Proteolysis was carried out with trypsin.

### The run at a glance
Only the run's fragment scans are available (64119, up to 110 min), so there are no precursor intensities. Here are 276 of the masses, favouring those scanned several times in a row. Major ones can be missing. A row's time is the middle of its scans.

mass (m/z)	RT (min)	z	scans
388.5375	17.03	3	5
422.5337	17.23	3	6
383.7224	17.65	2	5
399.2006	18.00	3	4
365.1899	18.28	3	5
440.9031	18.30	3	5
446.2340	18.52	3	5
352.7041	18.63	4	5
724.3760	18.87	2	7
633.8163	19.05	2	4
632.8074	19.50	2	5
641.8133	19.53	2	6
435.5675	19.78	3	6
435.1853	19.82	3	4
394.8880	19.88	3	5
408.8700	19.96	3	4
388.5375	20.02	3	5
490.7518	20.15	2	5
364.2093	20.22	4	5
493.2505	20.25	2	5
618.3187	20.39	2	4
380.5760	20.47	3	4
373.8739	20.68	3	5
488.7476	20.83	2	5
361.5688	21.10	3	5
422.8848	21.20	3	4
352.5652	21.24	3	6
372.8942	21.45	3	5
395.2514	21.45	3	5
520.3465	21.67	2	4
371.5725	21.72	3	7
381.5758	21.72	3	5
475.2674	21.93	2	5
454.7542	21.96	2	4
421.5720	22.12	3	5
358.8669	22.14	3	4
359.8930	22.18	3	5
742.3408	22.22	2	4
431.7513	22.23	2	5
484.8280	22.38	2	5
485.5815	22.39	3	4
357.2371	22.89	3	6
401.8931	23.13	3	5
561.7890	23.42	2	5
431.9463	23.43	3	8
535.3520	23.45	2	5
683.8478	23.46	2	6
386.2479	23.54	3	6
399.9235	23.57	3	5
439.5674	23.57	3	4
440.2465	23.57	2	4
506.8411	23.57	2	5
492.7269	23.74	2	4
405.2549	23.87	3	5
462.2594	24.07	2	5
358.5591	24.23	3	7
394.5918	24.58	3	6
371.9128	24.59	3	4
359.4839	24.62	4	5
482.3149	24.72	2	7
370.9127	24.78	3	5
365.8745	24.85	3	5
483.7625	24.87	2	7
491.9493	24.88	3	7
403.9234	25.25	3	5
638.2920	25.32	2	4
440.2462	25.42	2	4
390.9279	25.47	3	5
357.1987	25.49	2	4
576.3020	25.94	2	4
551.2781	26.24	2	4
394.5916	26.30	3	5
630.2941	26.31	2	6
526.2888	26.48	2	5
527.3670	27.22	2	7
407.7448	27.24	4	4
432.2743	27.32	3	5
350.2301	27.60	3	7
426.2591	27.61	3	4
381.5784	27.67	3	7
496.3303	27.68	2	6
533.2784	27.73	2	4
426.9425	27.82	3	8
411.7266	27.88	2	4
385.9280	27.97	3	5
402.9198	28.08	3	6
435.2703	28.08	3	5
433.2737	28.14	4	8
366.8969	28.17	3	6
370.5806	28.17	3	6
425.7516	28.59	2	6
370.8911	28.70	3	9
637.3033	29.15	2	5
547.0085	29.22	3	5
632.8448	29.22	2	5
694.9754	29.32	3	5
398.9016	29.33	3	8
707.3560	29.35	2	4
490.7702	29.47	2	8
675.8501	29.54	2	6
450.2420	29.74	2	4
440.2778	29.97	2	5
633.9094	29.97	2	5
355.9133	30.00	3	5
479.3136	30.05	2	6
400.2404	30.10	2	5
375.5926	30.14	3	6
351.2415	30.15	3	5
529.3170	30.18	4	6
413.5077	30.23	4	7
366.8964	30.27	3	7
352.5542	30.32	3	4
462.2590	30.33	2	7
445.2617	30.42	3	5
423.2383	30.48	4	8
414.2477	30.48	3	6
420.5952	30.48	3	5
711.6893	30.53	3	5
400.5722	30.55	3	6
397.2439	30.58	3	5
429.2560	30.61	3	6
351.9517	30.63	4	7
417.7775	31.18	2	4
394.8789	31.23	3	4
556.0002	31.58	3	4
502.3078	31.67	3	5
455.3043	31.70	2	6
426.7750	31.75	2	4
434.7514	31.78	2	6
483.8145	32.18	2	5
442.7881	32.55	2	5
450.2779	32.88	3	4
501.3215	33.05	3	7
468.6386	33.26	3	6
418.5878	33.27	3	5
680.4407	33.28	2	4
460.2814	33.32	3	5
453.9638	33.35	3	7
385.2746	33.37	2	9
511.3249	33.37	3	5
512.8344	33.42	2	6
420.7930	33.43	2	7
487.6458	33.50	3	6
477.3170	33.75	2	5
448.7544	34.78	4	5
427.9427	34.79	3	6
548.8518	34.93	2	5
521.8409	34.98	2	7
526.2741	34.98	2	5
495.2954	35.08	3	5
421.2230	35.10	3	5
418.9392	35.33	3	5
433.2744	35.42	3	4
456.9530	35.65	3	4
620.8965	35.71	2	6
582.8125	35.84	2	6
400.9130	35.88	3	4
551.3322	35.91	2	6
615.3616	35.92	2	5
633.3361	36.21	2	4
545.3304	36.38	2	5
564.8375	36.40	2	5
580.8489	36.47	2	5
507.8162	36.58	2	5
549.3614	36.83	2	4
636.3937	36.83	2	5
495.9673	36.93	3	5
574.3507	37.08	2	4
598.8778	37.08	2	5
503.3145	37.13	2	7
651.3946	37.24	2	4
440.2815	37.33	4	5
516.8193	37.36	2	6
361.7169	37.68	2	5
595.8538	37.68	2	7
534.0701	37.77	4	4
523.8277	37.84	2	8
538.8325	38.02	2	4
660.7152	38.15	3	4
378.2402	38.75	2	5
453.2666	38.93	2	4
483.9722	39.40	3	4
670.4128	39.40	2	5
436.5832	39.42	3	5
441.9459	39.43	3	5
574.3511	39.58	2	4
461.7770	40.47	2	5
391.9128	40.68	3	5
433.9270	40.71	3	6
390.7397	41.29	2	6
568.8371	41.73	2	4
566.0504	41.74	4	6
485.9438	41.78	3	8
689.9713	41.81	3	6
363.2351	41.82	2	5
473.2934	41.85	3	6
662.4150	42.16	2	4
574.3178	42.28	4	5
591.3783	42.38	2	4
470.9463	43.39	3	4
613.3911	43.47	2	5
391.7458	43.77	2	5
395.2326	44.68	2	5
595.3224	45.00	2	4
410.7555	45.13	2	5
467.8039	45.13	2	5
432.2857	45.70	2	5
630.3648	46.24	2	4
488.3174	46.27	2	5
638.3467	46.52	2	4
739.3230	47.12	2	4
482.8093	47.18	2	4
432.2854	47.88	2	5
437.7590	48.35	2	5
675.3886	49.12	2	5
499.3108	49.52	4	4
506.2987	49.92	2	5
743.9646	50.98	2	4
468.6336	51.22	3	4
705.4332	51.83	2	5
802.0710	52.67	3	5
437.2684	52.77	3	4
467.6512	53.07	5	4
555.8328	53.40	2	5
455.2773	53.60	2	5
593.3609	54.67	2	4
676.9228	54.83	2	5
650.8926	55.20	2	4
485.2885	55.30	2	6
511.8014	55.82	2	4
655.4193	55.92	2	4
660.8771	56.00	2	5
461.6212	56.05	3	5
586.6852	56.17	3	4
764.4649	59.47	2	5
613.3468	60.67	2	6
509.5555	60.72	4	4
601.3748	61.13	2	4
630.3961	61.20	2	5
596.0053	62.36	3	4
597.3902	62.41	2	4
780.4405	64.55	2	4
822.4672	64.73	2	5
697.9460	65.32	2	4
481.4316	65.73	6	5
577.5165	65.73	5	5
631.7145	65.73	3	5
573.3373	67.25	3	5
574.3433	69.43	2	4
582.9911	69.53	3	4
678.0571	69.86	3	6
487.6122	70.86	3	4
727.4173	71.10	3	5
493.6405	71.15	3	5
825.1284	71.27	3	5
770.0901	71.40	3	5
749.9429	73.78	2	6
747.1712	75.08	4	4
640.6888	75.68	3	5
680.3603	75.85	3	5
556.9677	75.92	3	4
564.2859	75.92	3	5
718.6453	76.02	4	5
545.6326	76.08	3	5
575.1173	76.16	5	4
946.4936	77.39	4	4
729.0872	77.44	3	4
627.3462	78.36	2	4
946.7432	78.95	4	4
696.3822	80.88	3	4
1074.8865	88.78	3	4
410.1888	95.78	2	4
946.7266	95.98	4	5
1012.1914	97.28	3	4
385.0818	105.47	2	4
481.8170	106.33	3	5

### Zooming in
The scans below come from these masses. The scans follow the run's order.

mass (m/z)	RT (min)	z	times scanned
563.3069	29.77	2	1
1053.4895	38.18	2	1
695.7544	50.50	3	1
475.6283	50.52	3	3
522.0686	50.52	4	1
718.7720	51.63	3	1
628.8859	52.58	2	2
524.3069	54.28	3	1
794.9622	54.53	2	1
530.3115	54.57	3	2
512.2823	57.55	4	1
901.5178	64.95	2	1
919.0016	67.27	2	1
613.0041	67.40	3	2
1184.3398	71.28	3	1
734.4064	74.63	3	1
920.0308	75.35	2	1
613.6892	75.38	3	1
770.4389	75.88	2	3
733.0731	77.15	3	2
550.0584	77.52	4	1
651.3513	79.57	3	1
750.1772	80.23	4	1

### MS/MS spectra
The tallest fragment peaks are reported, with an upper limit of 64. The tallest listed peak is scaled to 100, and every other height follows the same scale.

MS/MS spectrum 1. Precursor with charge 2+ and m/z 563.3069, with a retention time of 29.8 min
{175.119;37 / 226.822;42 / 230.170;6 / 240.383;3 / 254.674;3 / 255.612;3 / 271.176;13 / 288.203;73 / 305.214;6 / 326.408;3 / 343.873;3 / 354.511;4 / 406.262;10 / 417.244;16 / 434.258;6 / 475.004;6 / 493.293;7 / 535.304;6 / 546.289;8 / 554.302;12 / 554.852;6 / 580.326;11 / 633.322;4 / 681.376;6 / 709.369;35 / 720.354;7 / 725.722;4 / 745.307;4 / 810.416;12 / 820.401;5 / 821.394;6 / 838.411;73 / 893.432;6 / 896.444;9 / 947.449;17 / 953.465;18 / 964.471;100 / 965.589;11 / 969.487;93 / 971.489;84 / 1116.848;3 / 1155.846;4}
Fragment ions: 175.12: y1 +R, 288.20: y2 +I, 417.24: y3 +E, 546.29: y4 +E, 633.32: y5 +S, 720.35: y6 +S, 406.26: b1 +(tmtpro)-T, 493.29: b2 +S, 580.33: b3 +S, 709.37: b4 +E, 838.41: b5 +E, 271.18: y2-NH3, 820.40: b5-H2O, 681.38: a4, 810.42: a5, 554.30: precursor-H2O++, 305.21: whole tag
Assignment: (tmtpro)-TSSEEIR
ID confidence: 99%

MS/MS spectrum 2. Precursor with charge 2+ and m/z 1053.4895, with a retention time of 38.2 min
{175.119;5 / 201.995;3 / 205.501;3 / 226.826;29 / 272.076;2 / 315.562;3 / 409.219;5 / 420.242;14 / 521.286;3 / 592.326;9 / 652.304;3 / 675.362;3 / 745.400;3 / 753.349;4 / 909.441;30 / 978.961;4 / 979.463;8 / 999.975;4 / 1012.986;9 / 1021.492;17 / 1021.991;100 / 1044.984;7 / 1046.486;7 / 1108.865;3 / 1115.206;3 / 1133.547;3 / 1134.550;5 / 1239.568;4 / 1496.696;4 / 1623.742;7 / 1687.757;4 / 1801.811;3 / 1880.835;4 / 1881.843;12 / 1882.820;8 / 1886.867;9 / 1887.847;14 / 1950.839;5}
Fragment ions: 175.12: y1 +R, 409.22: y3 +AY, 652.30: y5 +NE, 753.35: y6 +T, 909.44: y8 +GV, 1239.57: y11 +NTD, 420.24: b1 +(tmtpro)-D, 521.29: b2 +T, 592.33: b3 +A, 675.36: b4-CH4SO, 1021.49: precursor-CH4SO++, 1044.98: precursor-NH3++
Assignment: (tmtpro)-DTAM(ox)QNTDGVTNEAYR
ID confidence: 99%

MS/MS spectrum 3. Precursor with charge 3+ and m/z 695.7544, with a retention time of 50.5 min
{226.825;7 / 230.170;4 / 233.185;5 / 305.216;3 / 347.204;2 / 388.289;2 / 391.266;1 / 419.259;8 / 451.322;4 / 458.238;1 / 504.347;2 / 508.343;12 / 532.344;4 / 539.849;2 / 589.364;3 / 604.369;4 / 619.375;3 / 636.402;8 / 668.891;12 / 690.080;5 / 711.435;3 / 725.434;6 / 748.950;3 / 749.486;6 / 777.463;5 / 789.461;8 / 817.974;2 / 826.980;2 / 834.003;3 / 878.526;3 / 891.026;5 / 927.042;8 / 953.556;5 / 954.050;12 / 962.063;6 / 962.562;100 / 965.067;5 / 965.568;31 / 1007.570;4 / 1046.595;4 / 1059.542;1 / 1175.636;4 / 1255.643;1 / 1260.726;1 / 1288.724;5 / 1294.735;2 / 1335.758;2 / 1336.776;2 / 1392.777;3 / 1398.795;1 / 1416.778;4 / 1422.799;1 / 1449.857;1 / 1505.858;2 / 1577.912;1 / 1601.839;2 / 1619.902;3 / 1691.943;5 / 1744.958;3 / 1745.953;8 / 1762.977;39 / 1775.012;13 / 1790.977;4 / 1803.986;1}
Fragment ions: 451.32: y1 +K(tmtpro), 508.34: y2 +G, 636.40: y3 +Q, 749.49: y4 +I, 878.53: y5 +E, 1007.57: y6 +E, 748.95: y8++ +GK(tmtpro), 777.46: y9++ +G, 834.00: y10++ +L, 419.26: b1 +(tmtpro)-N, 532.34: b2 +L, 589.36: b3 +G, 539.85: b5++ +GK(tmtpro), 604.37: b6++ +E, 1336.78: b7 +E, 668.89: b7++, 1449.86: b8 +I, 725.43: b8++, 1577.91: b9 +Q, 789.46: b9++, 817.97: b10++ +G, 619.38: y3-NH3, 711.44: y7-H2O++, 391.27: a1, 504.35: a2, 690.08: precursor-NH3+++, 305.22: whole tag
Assignment: (tmtpro)-NLGGK(tmtpro)EEIQGK(tmtpro)
ID confidence: 99%

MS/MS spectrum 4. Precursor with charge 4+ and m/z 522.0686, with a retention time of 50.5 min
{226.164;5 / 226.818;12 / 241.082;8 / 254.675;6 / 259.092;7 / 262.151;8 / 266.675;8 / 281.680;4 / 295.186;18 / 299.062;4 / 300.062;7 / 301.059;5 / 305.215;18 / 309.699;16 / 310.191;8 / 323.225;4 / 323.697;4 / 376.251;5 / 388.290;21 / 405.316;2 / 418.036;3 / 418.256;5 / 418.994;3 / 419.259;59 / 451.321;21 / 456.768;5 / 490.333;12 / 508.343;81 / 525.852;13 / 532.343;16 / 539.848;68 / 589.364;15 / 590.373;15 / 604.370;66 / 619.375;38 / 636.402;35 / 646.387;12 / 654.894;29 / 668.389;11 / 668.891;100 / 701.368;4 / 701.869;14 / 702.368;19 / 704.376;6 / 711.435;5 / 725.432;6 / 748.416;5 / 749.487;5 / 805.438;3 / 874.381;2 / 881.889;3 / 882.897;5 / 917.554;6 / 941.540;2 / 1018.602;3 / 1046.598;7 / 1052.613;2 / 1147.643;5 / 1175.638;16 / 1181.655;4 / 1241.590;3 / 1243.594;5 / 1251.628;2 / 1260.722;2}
The same neutral mass as scan 3, at another charge and at about the same time. Recurring here: that scan's b5++, b6++, b7++, b8++, y1, y2, y3 and y4.
Fragment ions: 451.32: y1 +K(tmtpro), 226.16: y1++, 508.34: y2 +G, 254.68: y2++, 636.40: y3 +Q, 749.49: y4 +I, 419.26: b1 +(tmtpro)-N, 532.34: b2 +L, 589.36: b3 +G, 646.39: b4 +G, 539.85: b5++ +K(tmtpro), 604.37: b6++ +E, 668.89: b7++ +E, 725.43: b8++ +I, 490.33: y2-H2O, 619.38: y3-NH3, 310.19: y3-NH3++, 711.44: y7-H2O++, 241.08: int EE-H2O, 259.09: int EE, 748.42: int GK(tmtpro)EE, 305.22: whole tag
Assignment: (tmtpro)-NLGGK(tmtpro)EEIQGK(tmtpro)
ID confidence: 99%

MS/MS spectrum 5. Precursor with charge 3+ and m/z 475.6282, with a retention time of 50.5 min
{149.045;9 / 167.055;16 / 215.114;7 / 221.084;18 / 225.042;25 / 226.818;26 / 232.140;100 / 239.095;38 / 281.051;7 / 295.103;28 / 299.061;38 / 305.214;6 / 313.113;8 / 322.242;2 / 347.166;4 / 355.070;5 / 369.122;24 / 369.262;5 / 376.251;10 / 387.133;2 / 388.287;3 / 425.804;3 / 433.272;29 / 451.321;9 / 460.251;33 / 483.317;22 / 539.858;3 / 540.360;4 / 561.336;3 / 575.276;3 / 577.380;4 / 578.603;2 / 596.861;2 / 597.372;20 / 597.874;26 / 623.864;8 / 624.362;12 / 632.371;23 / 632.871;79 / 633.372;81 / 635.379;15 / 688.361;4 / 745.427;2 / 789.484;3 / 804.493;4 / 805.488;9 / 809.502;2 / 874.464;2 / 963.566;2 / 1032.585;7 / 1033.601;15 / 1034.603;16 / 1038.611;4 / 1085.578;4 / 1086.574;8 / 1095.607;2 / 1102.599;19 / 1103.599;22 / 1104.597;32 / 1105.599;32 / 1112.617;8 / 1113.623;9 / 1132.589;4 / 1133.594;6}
Fragment ions: 232.14: y2 +GR, 347.17: y3 +N(deam), 460.25: y4 +L, 575.28: y5 +D, 688.36: y6 +L, 369.26: b1++ +(tmtpro)-K(tmtpro), 425.80: b2++ +L, 483.32: b3++ +D, 539.86: b4++ +L, 597.37: b5++ +N(deam), 215.11: y2-NH3, 305.21: whole tag, 597.87: b5++ isotope
Assignment: (tmtpro)-K(tmtpro)LDLN(deam)GR
ID confidence: 99%

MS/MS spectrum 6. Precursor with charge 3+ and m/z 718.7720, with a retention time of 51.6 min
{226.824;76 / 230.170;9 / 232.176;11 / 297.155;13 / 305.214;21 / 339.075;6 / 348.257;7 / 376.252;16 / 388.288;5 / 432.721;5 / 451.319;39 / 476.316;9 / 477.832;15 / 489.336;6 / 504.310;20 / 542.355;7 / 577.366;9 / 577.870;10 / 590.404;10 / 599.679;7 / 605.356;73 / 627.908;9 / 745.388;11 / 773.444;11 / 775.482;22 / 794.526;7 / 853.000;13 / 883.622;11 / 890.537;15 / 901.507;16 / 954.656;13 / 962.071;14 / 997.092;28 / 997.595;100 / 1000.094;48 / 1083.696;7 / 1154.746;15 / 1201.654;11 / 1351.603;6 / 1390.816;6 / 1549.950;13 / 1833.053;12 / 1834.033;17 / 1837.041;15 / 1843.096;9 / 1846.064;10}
Fragment ions: 451.32: y1 +K(tmtpro), 883.62: y2 +K(tmtpro), 954.66: y3 +A, 477.83: y3++, 1083.70: y4 +E, 542.36: y4++, 1154.75: y5 +A, 577.87: y5++, 1549.95: y9, 775.48: y9++, 376.25: b1 +(tmtpro)-A, 504.31: b3 +GA, 605.36: b4 +T, 773.44: b6 +PA, 901.51: b7 +Q, 853.00: y11-NH3++, 348.26: a1, 476.32: a3, 577.37: a4, 297.16: int PAQ, 305.21: whole tag
Assignment: (tmtpro)-AGATPAQVAEAK(tmtpro)K(tmtpro)
ID confidence: 99%

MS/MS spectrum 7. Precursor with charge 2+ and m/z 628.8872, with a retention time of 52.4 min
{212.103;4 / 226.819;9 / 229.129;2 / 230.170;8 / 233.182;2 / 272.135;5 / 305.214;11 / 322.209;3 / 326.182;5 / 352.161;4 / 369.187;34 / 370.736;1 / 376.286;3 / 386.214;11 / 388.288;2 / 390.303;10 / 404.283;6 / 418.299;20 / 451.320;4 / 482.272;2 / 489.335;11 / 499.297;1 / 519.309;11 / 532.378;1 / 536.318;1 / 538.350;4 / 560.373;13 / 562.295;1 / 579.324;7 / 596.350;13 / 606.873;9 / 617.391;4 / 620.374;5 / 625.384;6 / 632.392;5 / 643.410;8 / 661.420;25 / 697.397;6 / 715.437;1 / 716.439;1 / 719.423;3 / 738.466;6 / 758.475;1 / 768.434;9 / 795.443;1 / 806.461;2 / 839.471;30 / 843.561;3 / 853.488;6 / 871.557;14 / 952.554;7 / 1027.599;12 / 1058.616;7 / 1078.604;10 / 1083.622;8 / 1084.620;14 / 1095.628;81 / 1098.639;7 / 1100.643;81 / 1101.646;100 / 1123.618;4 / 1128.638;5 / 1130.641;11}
Fragment ions: 386.21: y3 +PNR, 499.30: y4 +L, 596.35: y5 +P, 697.40: y6 +T, 768.43: y7 +A, 839.47: y8 +A, 418.30: b1 +(tmtpro)-I, 489.34: b2 +A, 560.37: b3 +A, 661.42: b4 +T, 758.48: b5 +P, 871.56: b6 +L, 272.14: y2-NH3, 369.19: y3-NH3, 482.27: y4-NH3, 579.32: y5-NH3, 643.41: b4-H2O, 390.30: a1, 532.38: a3, 843.56: a6, 620.37: precursor-NH3++, 305.21: whole tag
Assignment: (tmtpro)-IAATPLPNR
ID confidence: 99%

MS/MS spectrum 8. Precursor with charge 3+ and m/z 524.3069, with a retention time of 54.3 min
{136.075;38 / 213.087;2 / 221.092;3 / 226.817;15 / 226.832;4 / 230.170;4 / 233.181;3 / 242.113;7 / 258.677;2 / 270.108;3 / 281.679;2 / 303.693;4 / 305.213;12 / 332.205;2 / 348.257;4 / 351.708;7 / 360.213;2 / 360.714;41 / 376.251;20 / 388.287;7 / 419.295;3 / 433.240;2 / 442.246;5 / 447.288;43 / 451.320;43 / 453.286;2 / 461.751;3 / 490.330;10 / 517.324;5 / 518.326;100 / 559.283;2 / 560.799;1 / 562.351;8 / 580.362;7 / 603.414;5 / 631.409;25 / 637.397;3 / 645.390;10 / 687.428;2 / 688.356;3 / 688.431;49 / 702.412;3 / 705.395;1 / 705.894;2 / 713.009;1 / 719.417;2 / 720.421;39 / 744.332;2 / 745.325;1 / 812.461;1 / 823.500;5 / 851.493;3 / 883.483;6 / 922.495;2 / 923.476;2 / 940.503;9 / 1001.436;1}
Fragment ions: 451.32: y1 +K(tmtpro), 580.36: y2 +E, 332.21: y3++ +T(-h2o), 720.42: y4 +G, 360.71: y4++, 883.48: y5 +Y, 442.25: y5++, 940.50: y6 +G, 376.25: b1 +(tmtpro)-A, 447.29: b2 +A, 518.33: b3 +A, 631.41: b4 +L, 688.43: b5 +G, 851.49: b6 +Y, 562.35: y2-H2O, 281.68: y2-H2O++, 645.39: y3-H2O, 702.41: y4-H2O, 351.71: y4-H2O++, 433.24: y5-H2O++, 922.50: y6-H2O, 923.48: y6-NH3, 461.75: y6-H2O++, 348.26: a1, 419.30: a2, 490.33: a3, 603.41: a4, 823.50: a6, 213.09: int T(-h2o)E, 221.09: int GY, 270.11: int GT(-h2o)E, 136.08: immonium Y, 305.21: whole tag
Assignment: (tmtpro)-AAALGYGT(-h2o)EK(tmtpro)
ID confidence: 85%
Other candidates: (tmtpro)-AAALGYGTE(-h2o)K(tmtpro) 5%
Too few site-determining ions to place the modification firmly.

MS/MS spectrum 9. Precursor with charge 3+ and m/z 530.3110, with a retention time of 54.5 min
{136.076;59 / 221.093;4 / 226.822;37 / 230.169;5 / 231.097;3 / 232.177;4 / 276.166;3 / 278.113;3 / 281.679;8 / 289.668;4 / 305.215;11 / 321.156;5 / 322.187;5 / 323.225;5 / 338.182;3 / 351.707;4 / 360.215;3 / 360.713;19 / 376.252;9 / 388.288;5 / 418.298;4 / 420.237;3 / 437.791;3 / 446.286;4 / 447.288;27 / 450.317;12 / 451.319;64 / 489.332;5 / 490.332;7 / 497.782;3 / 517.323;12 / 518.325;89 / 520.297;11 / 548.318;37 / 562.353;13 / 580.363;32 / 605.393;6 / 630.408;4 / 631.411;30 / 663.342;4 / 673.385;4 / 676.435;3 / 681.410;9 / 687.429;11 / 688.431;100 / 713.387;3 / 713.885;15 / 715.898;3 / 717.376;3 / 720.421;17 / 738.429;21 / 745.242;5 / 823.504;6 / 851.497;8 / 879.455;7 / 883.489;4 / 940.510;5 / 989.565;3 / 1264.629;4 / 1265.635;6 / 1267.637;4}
Against scan 8, this peptide measures about 18.01 Da heavier. Recurring here: that scan's b1, b2, b3, b4, b5, b6, y1 and y2. Shifted by that mass: that scan's y4 to 738.43.
Fragment ions: 451.32: y1 +K(tmtpro), 580.36: y2 +E, 681.41: y3 +T, 738.43: y4 +G, 376.25: b1 +(tmtpro)-A, 447.29: b2 +A, 518.33: b3 +A, 631.41: b4 +L, 688.43: b5 +G, 851.50: b6 +Y, 562.35: y2-H2O, 281.68: y2-H2O++, 720.42: y4-H2O, 360.71: y4-H2O++, 883.49: y5-H2O, 940.51: y6-H2O, 490.33: a3, 823.50: a6, 221.09: int GY, 231.10: int TE, 278.11: int GYG, 136.08: immonium Y, 305.22: whole tag
Assignment: (tmtpro)-AAALGYGTEK(tmtpro)
ID confidence: 99%

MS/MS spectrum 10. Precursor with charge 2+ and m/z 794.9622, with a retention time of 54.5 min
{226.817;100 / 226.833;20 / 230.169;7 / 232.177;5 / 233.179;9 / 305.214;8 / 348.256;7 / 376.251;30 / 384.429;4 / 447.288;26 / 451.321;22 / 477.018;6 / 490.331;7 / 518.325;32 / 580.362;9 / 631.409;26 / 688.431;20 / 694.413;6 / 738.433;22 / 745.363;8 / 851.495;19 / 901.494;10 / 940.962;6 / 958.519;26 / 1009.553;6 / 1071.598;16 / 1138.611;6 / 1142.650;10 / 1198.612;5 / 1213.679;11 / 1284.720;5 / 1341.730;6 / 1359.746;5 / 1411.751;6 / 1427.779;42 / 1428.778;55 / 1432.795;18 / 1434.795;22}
The same neutral mass as scan 9, in a different charge state and at about the same time. The peaks in common include that scan's b2, b3, b4, b5, b6, y1, y2 and y4.
Fragment ions: 451.32: y1 +K(tmtpro), 580.36: y2 +E, 738.43: y4 +GT, 901.49: y5 +Y, 958.52: y6 +G, 1071.60: y7 +L, 1142.65: y8 +A, 1213.68: y9 +A, 376.25: b1 +(tmtpro)-A, 447.29: b2 +A, 518.33: b3 +A, 631.41: b4 +L, 688.43: b5 +G, 851.50: b6 +Y, 1009.55: b8 +GT, 1138.61: b9 +E, 348.26: a1, 490.33: a3, 305.21: whole tag
Assignment: (tmtpro)-AAALGYGTEK(tmtpro)
ID confidence: 99%

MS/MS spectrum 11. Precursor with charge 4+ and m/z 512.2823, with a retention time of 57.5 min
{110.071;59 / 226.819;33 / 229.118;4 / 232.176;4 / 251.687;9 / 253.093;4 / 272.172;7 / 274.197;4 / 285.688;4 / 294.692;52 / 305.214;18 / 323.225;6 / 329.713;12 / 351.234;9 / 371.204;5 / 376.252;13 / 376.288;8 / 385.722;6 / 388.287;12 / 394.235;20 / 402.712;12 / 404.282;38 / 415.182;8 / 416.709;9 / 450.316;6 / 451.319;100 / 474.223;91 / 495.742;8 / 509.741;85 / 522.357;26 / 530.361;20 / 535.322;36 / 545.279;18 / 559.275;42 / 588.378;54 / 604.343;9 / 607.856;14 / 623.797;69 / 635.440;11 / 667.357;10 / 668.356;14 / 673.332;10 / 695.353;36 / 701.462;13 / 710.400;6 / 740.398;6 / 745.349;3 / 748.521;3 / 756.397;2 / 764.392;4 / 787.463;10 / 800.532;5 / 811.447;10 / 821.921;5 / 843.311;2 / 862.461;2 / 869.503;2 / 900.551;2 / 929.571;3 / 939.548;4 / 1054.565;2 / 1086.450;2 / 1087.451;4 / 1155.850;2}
Fragment ions: 451.32: y1 +K(tmtpro), 588.38: y2 +H, 294.69: y2++, 701.46: y3 +L, 351.23: y3++, 800.53: y4 +V, 929.57: y5 +E, 607.86: y8++ +DAV, 756.40: y10++ +C(cam)H, 821.92: y11++ +M, 404.28: b1 +(tmtpro)-V, 535.32: b2 +M, 695.35: b3 +C(cam), 416.71: b4++ +H, 474.22: b5++ +D, 509.74: b6++ +A, 559.28: b7++ +V, 623.80: b8++ +E, 673.33: b9++ +V, 376.29: a1, 667.36: a3, 229.12: int VE, 253.09: int HD, 415.18: int DAVE, 110.07: immonium H, 305.21: whole tag
Assignment: (tmtpro)-VMC(cam)HDAVEVLHK(tmtpro)
ID confidence: 99%

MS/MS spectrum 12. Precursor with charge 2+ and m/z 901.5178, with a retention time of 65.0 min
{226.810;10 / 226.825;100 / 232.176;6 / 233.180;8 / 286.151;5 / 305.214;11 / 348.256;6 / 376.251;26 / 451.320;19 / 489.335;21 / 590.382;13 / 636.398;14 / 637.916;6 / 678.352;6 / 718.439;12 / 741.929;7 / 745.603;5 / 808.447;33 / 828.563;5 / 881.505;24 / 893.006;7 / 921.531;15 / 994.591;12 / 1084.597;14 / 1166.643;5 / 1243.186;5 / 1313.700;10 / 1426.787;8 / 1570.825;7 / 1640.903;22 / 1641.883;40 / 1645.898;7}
Fragment ions: 451.32: y1 +K(tmtpro), 636.40: y3 +NA, 808.45: y5 +GD, 921.53: y6 +I, 1084.60: y7 +Y, 1313.70: y9 +TQ, 1426.79: y10 +I, 376.25: b1 +(tmtpro)-A, 489.34: b2 +I, 590.38: b3 +T, 718.44: b4 +Q, 881.51: b5 +Y, 994.59: b6 +I, 1166.64: b8 +GD, 348.26: a1, 893.01: precursor-NH3++, 305.21: whole tag
Assignment: (tmtpro)-AITQYIGDNAK(tmtpro)
ID confidence: 99%

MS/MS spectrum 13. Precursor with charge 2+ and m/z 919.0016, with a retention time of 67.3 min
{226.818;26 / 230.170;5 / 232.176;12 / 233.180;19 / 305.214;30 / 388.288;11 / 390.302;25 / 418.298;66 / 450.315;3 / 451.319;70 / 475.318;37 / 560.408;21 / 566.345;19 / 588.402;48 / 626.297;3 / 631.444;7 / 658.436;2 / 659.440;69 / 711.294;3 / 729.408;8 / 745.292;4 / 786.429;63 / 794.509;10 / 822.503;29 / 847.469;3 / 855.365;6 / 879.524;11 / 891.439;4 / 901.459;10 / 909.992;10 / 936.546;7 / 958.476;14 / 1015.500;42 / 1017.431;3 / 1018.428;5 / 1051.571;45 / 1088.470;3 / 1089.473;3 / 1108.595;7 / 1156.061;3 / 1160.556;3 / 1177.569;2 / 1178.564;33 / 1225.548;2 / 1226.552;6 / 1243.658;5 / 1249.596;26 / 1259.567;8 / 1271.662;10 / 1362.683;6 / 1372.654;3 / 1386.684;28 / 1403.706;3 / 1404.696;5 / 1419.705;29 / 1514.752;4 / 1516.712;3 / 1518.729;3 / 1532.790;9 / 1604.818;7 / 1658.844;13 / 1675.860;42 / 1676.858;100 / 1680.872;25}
Fragment ions: 451.32: y1 +K(tmtpro), 566.35: y2 +D, 729.41: y3 +Y, 786.43: y4 +G, 901.46: y5 +D, 958.48: y6 +G, 1015.50: y7 +G, 1178.56: y8 +Y, 1249.60: y9 +A, 1362.68: y10 +L, 1419.71: y11 +G, 418.30: b1 +(tmtpro)-L, 475.32: b2 +G, 588.40: b3 +L, 659.44: b4 +A, 822.50: b5 +Y, 879.52: b6 +G, 936.55: b7 +G, 1051.57: b8 +D, 1108.60: b9 +G, 1271.66: b10 +Y, 1386.68: b11 +D, 1160.56: y8-H2O, 390.30: a1, 560.41: a3, 631.44: a4, 794.51: a5, 1243.66: a10, 909.99: precursor-H2O++, 305.21: whole tag
Assignment: (tmtpro)-LGLAYGGDGYDK(tmtpro)
ID confidence: 99%

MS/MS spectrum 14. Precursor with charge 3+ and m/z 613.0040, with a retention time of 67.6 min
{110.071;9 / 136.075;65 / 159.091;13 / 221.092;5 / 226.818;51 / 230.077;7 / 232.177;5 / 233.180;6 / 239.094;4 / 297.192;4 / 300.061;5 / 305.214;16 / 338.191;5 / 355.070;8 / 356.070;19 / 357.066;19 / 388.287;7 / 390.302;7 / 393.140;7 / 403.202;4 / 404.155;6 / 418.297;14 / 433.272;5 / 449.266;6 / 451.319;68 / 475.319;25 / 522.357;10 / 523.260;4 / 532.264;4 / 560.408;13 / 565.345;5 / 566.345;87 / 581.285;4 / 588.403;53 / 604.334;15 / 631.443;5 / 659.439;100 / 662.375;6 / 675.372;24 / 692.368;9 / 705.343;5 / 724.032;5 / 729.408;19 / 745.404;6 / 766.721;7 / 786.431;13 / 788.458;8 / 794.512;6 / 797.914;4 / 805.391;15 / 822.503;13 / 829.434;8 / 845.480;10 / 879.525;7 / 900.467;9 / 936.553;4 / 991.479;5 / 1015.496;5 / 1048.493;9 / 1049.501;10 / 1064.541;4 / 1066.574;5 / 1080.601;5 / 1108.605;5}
Same neutral mass as scan 13, at another charge and at about the same time. Shared peaks include that scan's b5, b6, b7, y1, y2, y3, y4 and y7.
Fragment ions: 451.32: y1 +K(tmtpro), 566.35: y2 +D, 729.41: y3 +Y, 786.43: y4 +G, 1015.50: y7 +GGD, 418.30: b1 +(tmtpro)-L, 475.32: b2 +G, 588.40: b3 +L, 659.44: b4 +A, 822.50: b5 +Y, 879.53: b6 +G, 936.55: b7 +G, 390.30: a1, 560.41: a3, 631.44: a4, 794.51: a5, 221.09: int YG, 230.08: int GGD, 393.14: int YGGD, 136.08: immonium Y, 305.21: whole tag
Assignment: (tmtpro)-LGLAYGGDGYDK(tmtpro)
ID confidence: 99%

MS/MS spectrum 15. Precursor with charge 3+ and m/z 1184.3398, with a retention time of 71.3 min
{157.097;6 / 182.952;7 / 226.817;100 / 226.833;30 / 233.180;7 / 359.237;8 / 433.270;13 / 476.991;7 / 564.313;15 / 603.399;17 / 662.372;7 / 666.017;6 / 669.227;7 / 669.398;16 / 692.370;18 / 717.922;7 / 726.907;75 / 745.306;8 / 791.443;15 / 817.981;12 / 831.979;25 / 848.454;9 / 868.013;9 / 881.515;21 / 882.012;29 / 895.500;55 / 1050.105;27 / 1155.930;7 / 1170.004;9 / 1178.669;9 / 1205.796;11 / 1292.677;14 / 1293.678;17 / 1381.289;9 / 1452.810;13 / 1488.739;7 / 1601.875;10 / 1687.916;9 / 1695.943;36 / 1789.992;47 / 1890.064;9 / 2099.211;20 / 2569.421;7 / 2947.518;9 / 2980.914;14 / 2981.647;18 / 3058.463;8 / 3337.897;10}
Fragment ions: 359.24: y3 +ALR, 1205.80: y8, 603.40: y8++, 717.92: y10++ +ND, 1789.99: y13 +PEE, 895.50: y13++, 2099.21: y16 +PLV, 1050.11: y16++, 433.27: b1 +(tmtpro)-Q, 564.31: b2 +M, 692.37: b3 +Q, 791.44: b4 +V, 848.45: b5 +G, 669.40: b7++ +GK(tmtpro), 1452.81: b8 +D, 726.91: b8++, 831.98: b10++ +PL, 881.52: b11++ +V, 1178.67: precursor-NH3+++, 157.10: int VG, 882.01: b11++ isotope
Assignment: (tmtpro)-QMQVGGK(tmtpro)DPLVPEENDK(tmtpro)TTVIALR
ID confidence: 99%

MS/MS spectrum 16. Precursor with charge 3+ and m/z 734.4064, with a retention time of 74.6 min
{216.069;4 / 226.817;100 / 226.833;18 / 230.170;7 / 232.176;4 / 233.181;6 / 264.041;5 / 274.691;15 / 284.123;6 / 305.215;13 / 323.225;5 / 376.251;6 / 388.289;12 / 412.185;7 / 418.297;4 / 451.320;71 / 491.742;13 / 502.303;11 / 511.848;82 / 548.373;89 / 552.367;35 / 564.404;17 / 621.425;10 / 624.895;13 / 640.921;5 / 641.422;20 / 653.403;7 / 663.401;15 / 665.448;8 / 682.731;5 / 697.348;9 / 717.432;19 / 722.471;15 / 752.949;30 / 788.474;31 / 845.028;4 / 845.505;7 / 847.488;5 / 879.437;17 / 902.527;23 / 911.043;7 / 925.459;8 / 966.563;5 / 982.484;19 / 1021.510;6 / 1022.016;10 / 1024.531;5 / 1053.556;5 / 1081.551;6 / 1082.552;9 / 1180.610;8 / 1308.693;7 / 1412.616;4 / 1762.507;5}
Fragment ions: 451.32: y1 +K(tmtpro), 552.37: y2 +T, 665.45: y3 +I, 722.47: y4 +G, 752.95: y12++, 697.35: b3 +(tmtpro)-W(kyn)SD, 925.46: b5 +ID, 982.48: b6 +G, 1081.55: b7 +V, 1180.61: b8 +V, 502.30: y7-H2O++, 1053.56: a7, 305.22: whole tag
Assignment: (tmtpro)-W(kyn)SDIDGVVNNAGITK(tmtpro)
ID confidence: 85%

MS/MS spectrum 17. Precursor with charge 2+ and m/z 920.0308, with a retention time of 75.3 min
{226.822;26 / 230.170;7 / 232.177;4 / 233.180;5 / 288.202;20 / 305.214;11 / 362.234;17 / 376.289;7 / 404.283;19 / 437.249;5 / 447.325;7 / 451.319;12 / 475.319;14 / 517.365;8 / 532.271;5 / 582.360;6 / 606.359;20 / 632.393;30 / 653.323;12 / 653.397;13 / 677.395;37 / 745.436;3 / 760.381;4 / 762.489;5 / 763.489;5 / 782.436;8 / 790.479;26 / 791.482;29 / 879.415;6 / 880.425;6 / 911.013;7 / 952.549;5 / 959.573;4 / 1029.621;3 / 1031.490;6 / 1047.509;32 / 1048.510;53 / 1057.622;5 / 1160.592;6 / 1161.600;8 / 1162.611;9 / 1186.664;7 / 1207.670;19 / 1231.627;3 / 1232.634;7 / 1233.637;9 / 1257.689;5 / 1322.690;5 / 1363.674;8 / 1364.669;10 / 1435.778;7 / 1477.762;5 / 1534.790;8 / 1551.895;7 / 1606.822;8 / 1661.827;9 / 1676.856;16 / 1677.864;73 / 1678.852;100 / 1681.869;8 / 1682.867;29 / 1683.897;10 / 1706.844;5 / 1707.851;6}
Fragment ions: 451.32: y1 +K(tmtpro), 582.36: y2 +M, 653.40: y3 +A, 782.44: y4 +E, 952.55: y6 +GL, 1207.67: y9 +GPT, 1322.69: y10 +D, 1435.78: y11 +L, 404.28: b1 +(tmtpro)-V, 517.37: b2 +L, 632.39: b3 +D, 1057.62: b8, 1186.66: b9 +E, 1257.69: b10 +A, 376.29: a1, 1029.62: a8, 305.21: whole tag
Assignment: (tmtpro)-VLDGPTGLEAMK(tmtpro)
ID confidence: 99%
Likely also present: (tmtpro)-GLMAIPAPESEYVR (2+), giving 437.25: y3, 475.32: b2, 606.36: b3, 653.32: y5, 677.40: b4, 790.48: b5, 879.42: y7, 1047.51: y9, 1160.59: y10, 1231.63: y11

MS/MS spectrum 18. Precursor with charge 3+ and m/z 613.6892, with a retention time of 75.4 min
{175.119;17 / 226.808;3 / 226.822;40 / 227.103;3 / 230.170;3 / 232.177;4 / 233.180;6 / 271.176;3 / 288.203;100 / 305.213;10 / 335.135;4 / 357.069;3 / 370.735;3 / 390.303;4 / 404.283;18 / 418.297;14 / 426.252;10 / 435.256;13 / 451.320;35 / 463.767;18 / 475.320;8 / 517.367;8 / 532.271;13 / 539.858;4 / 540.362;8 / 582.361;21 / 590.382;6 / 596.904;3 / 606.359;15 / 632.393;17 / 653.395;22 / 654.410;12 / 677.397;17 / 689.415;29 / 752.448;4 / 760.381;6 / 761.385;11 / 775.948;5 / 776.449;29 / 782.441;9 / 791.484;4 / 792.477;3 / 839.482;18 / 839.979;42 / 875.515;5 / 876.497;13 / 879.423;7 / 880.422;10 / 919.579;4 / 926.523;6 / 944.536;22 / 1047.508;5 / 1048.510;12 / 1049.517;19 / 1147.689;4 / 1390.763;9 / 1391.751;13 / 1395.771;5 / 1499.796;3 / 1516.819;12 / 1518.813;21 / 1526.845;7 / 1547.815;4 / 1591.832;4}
Same neutral mass as scan 17, in a different charge state and at about the same time. The peaks in common include that scan's b1, b2, b3, y1, y2, y3 and y4.
Fragment ions: 451.32: y1 +K(tmtpro), 582.36: y2 +M, 653.40: y3 +A, 782.44: y4 +E, 404.28: b1 +(tmtpro)-V, 517.37: b2 +L, 632.39: b3 +D, 689.42: b4 +G, 944.54: b7 +PTG, 926.52: b7-H2O, 305.21: whole tag
Assignment: (tmtpro)-VLDGPTGLEAMK(tmtpro)
ID confidence: 99%
Likely also present: (tmtpro)-GLMAIPAPESEYVR (3+), giving 175.12: y1, 475.32: b2, 606.36: b3, 677.40: b4, 879.42: y7, 1047.51: y9

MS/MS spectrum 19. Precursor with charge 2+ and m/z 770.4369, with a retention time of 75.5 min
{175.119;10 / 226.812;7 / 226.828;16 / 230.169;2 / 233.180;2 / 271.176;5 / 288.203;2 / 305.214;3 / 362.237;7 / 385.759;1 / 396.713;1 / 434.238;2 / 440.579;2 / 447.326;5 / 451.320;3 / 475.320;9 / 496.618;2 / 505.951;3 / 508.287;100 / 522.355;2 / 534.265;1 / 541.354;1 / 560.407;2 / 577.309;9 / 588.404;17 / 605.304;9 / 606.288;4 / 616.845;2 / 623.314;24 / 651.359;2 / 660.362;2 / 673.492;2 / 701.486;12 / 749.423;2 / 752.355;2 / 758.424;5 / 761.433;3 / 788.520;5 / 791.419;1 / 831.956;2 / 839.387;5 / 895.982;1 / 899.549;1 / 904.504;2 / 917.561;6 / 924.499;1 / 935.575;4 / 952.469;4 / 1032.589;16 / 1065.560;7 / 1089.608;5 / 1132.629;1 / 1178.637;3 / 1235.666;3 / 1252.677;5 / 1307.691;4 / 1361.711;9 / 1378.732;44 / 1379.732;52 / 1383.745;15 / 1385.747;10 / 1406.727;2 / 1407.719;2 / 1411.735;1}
Fragment ions: 175.12: y1 +R, 288.20: y2 +L, 508.29: y4 +GY, 623.31: y5 +N(deam), 752.36: y6 +E, 839.39: y7 +S, 952.47: y8 +L, 1065.56: y9 +L, 1178.64: y10 +L, 362.24: b1 +(tmtpro)-G, 475.32: b2 +L, 588.40: b3 +L, 701.49: b4 +L, 788.52: b5 +S, 917.56: b6 +E, 1032.59: b7 +N(deam), 1089.61: b8 +G, 1252.68: b9 +Y, 271.18: y2-NH3, 434.24: y3-NH3, 606.29: y5-NH3, 899.55: b6-H2O, 447.33: a2, 560.41: a3, 673.49: a4, 761.43: precursor-H2O++, 305.21: whole tag
Assignment: (tmtpro)-GLLLSEN(deam)GYLR
ID confidence: 99%

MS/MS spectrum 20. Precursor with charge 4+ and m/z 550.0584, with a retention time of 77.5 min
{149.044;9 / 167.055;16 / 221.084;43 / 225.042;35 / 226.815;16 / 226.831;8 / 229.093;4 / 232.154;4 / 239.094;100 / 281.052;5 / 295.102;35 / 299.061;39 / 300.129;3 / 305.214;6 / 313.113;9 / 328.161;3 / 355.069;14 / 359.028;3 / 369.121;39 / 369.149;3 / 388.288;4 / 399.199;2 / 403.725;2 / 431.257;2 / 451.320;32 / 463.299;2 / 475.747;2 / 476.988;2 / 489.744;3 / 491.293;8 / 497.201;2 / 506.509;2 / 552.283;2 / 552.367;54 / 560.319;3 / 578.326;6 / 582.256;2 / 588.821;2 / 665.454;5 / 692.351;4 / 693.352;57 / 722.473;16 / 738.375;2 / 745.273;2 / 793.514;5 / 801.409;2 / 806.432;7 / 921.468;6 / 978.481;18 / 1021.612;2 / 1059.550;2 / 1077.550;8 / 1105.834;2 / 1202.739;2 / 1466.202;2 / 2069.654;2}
Compared with scan 16, the neutral mass is about 3.99 Da lighter. Recurring here: that scan's y1, y2, y3 and y4. Moved by the same mass: that scan's b3 to 693.35, b5 to 921.47, b6 to 978.48, b7 to 1077.55.
Fragment ions: 451.32: y1 +K(tmtpro), 552.37: y2 +T, 665.45: y3 +I, 722.47: y4 +G, 793.51: y5 +A, 491.29: b1 +(tmtpro)-W, 578.33: b2 +S, 693.35: b3 +D, 806.43: b4 +I, 921.47: b5 +D, 978.48: b6 +G, 1077.55: b7 +V, 560.32: b2-H2O, 1059.55: b7-H2O, 463.30: a1, 300.13: int NNA, 328.16: int VNN, 399.20: int VNNA, 305.21: whole tag
Assignment: (tmtpro)-WSDIDGVVNNAGITK(tmtpro)
ID confidence: 99%

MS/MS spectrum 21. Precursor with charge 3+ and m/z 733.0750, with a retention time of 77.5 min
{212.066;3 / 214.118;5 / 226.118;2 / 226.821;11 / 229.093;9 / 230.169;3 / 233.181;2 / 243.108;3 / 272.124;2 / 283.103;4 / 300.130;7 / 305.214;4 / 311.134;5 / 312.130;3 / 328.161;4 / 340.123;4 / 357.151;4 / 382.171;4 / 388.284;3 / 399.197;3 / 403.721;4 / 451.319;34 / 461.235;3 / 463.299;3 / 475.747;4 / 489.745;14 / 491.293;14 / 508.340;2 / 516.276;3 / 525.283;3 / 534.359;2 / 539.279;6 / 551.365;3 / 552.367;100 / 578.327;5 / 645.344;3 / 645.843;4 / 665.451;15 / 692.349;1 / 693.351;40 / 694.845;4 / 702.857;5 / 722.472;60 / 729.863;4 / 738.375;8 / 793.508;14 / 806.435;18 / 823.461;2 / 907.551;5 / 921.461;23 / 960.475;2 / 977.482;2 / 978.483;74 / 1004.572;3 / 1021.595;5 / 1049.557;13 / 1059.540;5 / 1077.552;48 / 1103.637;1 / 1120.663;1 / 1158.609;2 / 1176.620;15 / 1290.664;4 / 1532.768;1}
The same neutral mass as scan 20, at another charge and at about the same time. Shared peaks include scan 20's b5, b6, b7, y1, y2, y3, y4 and y5.
Fragment ions: 451.32: y1 +K(tmtpro), 552.37: y2 +T, 665.45: y3 +I, 722.47: y4 +G, 793.51: y5 +A, 907.55: y6 +N, 1021.60: y7 +N, 1120.66: y8 +V, 491.29: b1 +(tmtpro)-W, 578.33: b2 +S, 693.35: b3 +D, 806.44: b4 +I, 921.46: b5 +D, 978.48: b6 +G, 1077.55: b7 +V, 1176.62: b8 +V, 1290.66: b9 +N, 1532.77: b12 +NAG, 534.36: y2-H2O, 1004.57: y7-NH3, 1103.64: y8-NH3, 960.48: b6-H2O, 1059.54: b7-H2O, 1158.61: b8-H2O, 463.30: a1, 1049.56: a7, 214.12: int VN, 229.09: int NN, 243.11: int NAG, 272.12: int DGV, 300.13: int NNA, 328.16: int VNN, 357.15: int NNAG, 399.20: int VNNA, 305.21: whole tag
Assignment: (tmtpro)-WSDIDGVVNNAGITK(tmtpro)
ID confidence: 99%

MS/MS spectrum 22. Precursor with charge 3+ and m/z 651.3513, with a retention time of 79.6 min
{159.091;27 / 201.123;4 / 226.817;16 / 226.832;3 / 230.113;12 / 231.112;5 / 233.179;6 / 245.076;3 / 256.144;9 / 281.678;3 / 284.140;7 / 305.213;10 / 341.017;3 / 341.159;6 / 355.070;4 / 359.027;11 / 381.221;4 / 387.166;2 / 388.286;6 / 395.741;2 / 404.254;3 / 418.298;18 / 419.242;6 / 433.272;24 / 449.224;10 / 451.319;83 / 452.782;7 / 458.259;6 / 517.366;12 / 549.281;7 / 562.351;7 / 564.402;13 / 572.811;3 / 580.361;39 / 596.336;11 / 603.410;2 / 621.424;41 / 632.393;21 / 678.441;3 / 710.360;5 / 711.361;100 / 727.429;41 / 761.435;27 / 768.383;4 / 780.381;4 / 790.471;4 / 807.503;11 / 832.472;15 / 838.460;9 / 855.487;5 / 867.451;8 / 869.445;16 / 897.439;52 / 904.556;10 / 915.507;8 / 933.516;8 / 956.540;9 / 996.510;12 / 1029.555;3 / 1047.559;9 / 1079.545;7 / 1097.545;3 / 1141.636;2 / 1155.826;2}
Fragment ions: 451.32: y1 +K(tmtpro), 580.36: y2 +E, 727.43: y3 +F, 855.49: y4 +Q, 956.54: y5 +T, 433.27: b1 +(tmtpro)-Q, 596.34: b2 +Y, 711.36: b3 +D, 897.44: b4 +W, 996.51: b5 +V, 562.35: y2-H2O, 281.68: y2-H2O++, 838.46: y4-NH3, 419.24: y4-H2O++, 1079.55: b6-H2O, 869.45: a4, 201.12: int VT, 230.11: int TQ, 159.09: immonium W, 305.21: whole tag
Assignment: (tmtpro)-QYDWVTQFEK(tmtpro)
ID confidence: 99%
Likely also present: (tmtpro)-IVDEATNPWGIK(tmtpro) (3+), giving 517.37: b2, 564.40: y2, 621.42: y3, 632.39: b3, 761.44: b4, 807.50: y4, 832.47: b5, 904.56: y5, 933.52: b6, 1047.56: b7

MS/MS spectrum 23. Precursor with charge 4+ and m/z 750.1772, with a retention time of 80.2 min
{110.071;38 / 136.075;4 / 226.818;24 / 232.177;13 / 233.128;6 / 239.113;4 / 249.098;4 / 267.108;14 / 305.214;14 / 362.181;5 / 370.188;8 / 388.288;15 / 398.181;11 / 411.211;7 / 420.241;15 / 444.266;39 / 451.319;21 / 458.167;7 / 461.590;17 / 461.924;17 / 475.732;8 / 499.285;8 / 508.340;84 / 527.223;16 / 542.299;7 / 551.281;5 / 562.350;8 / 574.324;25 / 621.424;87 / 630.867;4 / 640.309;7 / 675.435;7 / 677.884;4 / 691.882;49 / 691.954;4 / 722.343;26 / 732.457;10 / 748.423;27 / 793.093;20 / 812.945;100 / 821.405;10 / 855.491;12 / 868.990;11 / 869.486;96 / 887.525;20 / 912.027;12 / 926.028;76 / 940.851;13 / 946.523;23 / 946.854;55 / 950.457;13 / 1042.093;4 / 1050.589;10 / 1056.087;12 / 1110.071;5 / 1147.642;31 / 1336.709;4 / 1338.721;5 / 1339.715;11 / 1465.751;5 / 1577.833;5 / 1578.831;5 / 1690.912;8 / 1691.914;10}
Fragment ions: 451.32: y1 +K(tmtpro), 508.34: y2 +G, 621.42: y3 +L, 887.53: y5 +HE, 444.27: y5++, 1050.59: y6 +Y, 1147.64: y7 +P, 574.32: y7++, 630.87: y8++ +L, 420.24: b1 +(tmtpro)-D, 551.28: b2 +M, 722.34: b4 +GN, 821.41: b5 +V, 950.46: b6 +E, 691.88: b7++ +K(tmtpro), 748.42: b8++ +I, 812.95: b9++ +E, 869.49: b10++ +L, 926.03: b11++ +L, 1056.09: b13++ +PY, 793.09: b15+++ +HE, 732.46: y4-H2O, 239.11: int HE-CO, 249.10: int HE-H2O, 267.11: int HE, 398.18: int PYH, 527.22: int PYHE, 562.35: int EK(tmtpro), 640.31: int PYHEL, 675.44: int EK(tmtpro)I, 110.07: immonium H, 136.08: immonium Y, 305.21: whole tag
Assignment: (tmtpro)-DMGNVEK(tmtpro)IELLPYHELGK(tmtpro)
ID confidence: 99%

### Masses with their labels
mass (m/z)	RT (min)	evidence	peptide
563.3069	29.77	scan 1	(tmtpro)-TSSEEIR
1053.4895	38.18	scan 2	(tmtpro)-DTAM(ox)QNTDGVTNEAYR
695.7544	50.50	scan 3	(tmtpro)-NLGGK(tmtpro)EEIQGK(tmtpro)
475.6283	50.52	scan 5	(tmtpro)-K(tmtpro)LDLN(deam)GR
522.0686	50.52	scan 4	(tmtpro)-NLGGK(tmtpro)EEIQGK(tmtpro)
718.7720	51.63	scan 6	(tmtpro)-AGATPAQVAEAK(tmtpro)K(tmtpro)
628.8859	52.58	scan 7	(tmtpro)-IAATPLPNR
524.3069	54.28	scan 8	(tmtpro)-AAALGYGT(-h2o)EK(tmtpro) (site uncertain)
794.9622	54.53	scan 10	(tmtpro)-AAALGYGTEK(tmtpro)
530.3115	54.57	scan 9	(tmtpro)-AAALGYGTEK(tmtpro)
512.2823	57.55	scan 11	(tmtpro)-VMC(cam)HDAVEVLHK(tmtpro)
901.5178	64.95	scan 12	(tmtpro)-AITQYIGDNAK(tmtpro)
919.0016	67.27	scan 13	(tmtpro)-LGLAYGGDGYDK(tmtpro)
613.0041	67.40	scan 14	(tmtpro)-LGLAYGGDGYDK(tmtpro)
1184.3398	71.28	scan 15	(tmtpro)-QMQVGGK(tmtpro)DPLVPEENDK(tmtpro)TTVIALR
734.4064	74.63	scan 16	(tmtpro)-W(kyn)SDIDGVVNNAGITK(tmtpro)
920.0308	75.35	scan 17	(tmtpro)-VLDGPTGLEAMK(tmtpro)
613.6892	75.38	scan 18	(tmtpro)-VLDGPTGLEAMK(tmtpro)
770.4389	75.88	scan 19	(tmtpro)-GLLLSEN(deam)GYLR
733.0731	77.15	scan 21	(tmtpro)-WSDIDGVVNNAGITK(tmtpro)
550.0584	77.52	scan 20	(tmtpro)-WSDIDGVVNNAGITK(tmtpro)
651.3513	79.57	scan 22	(tmtpro)-QYDWVTQFEK(tmtpro)
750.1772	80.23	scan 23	(tmtpro)-DMGNVEK(tmtpro)IELLPYHELGK(tmtpro)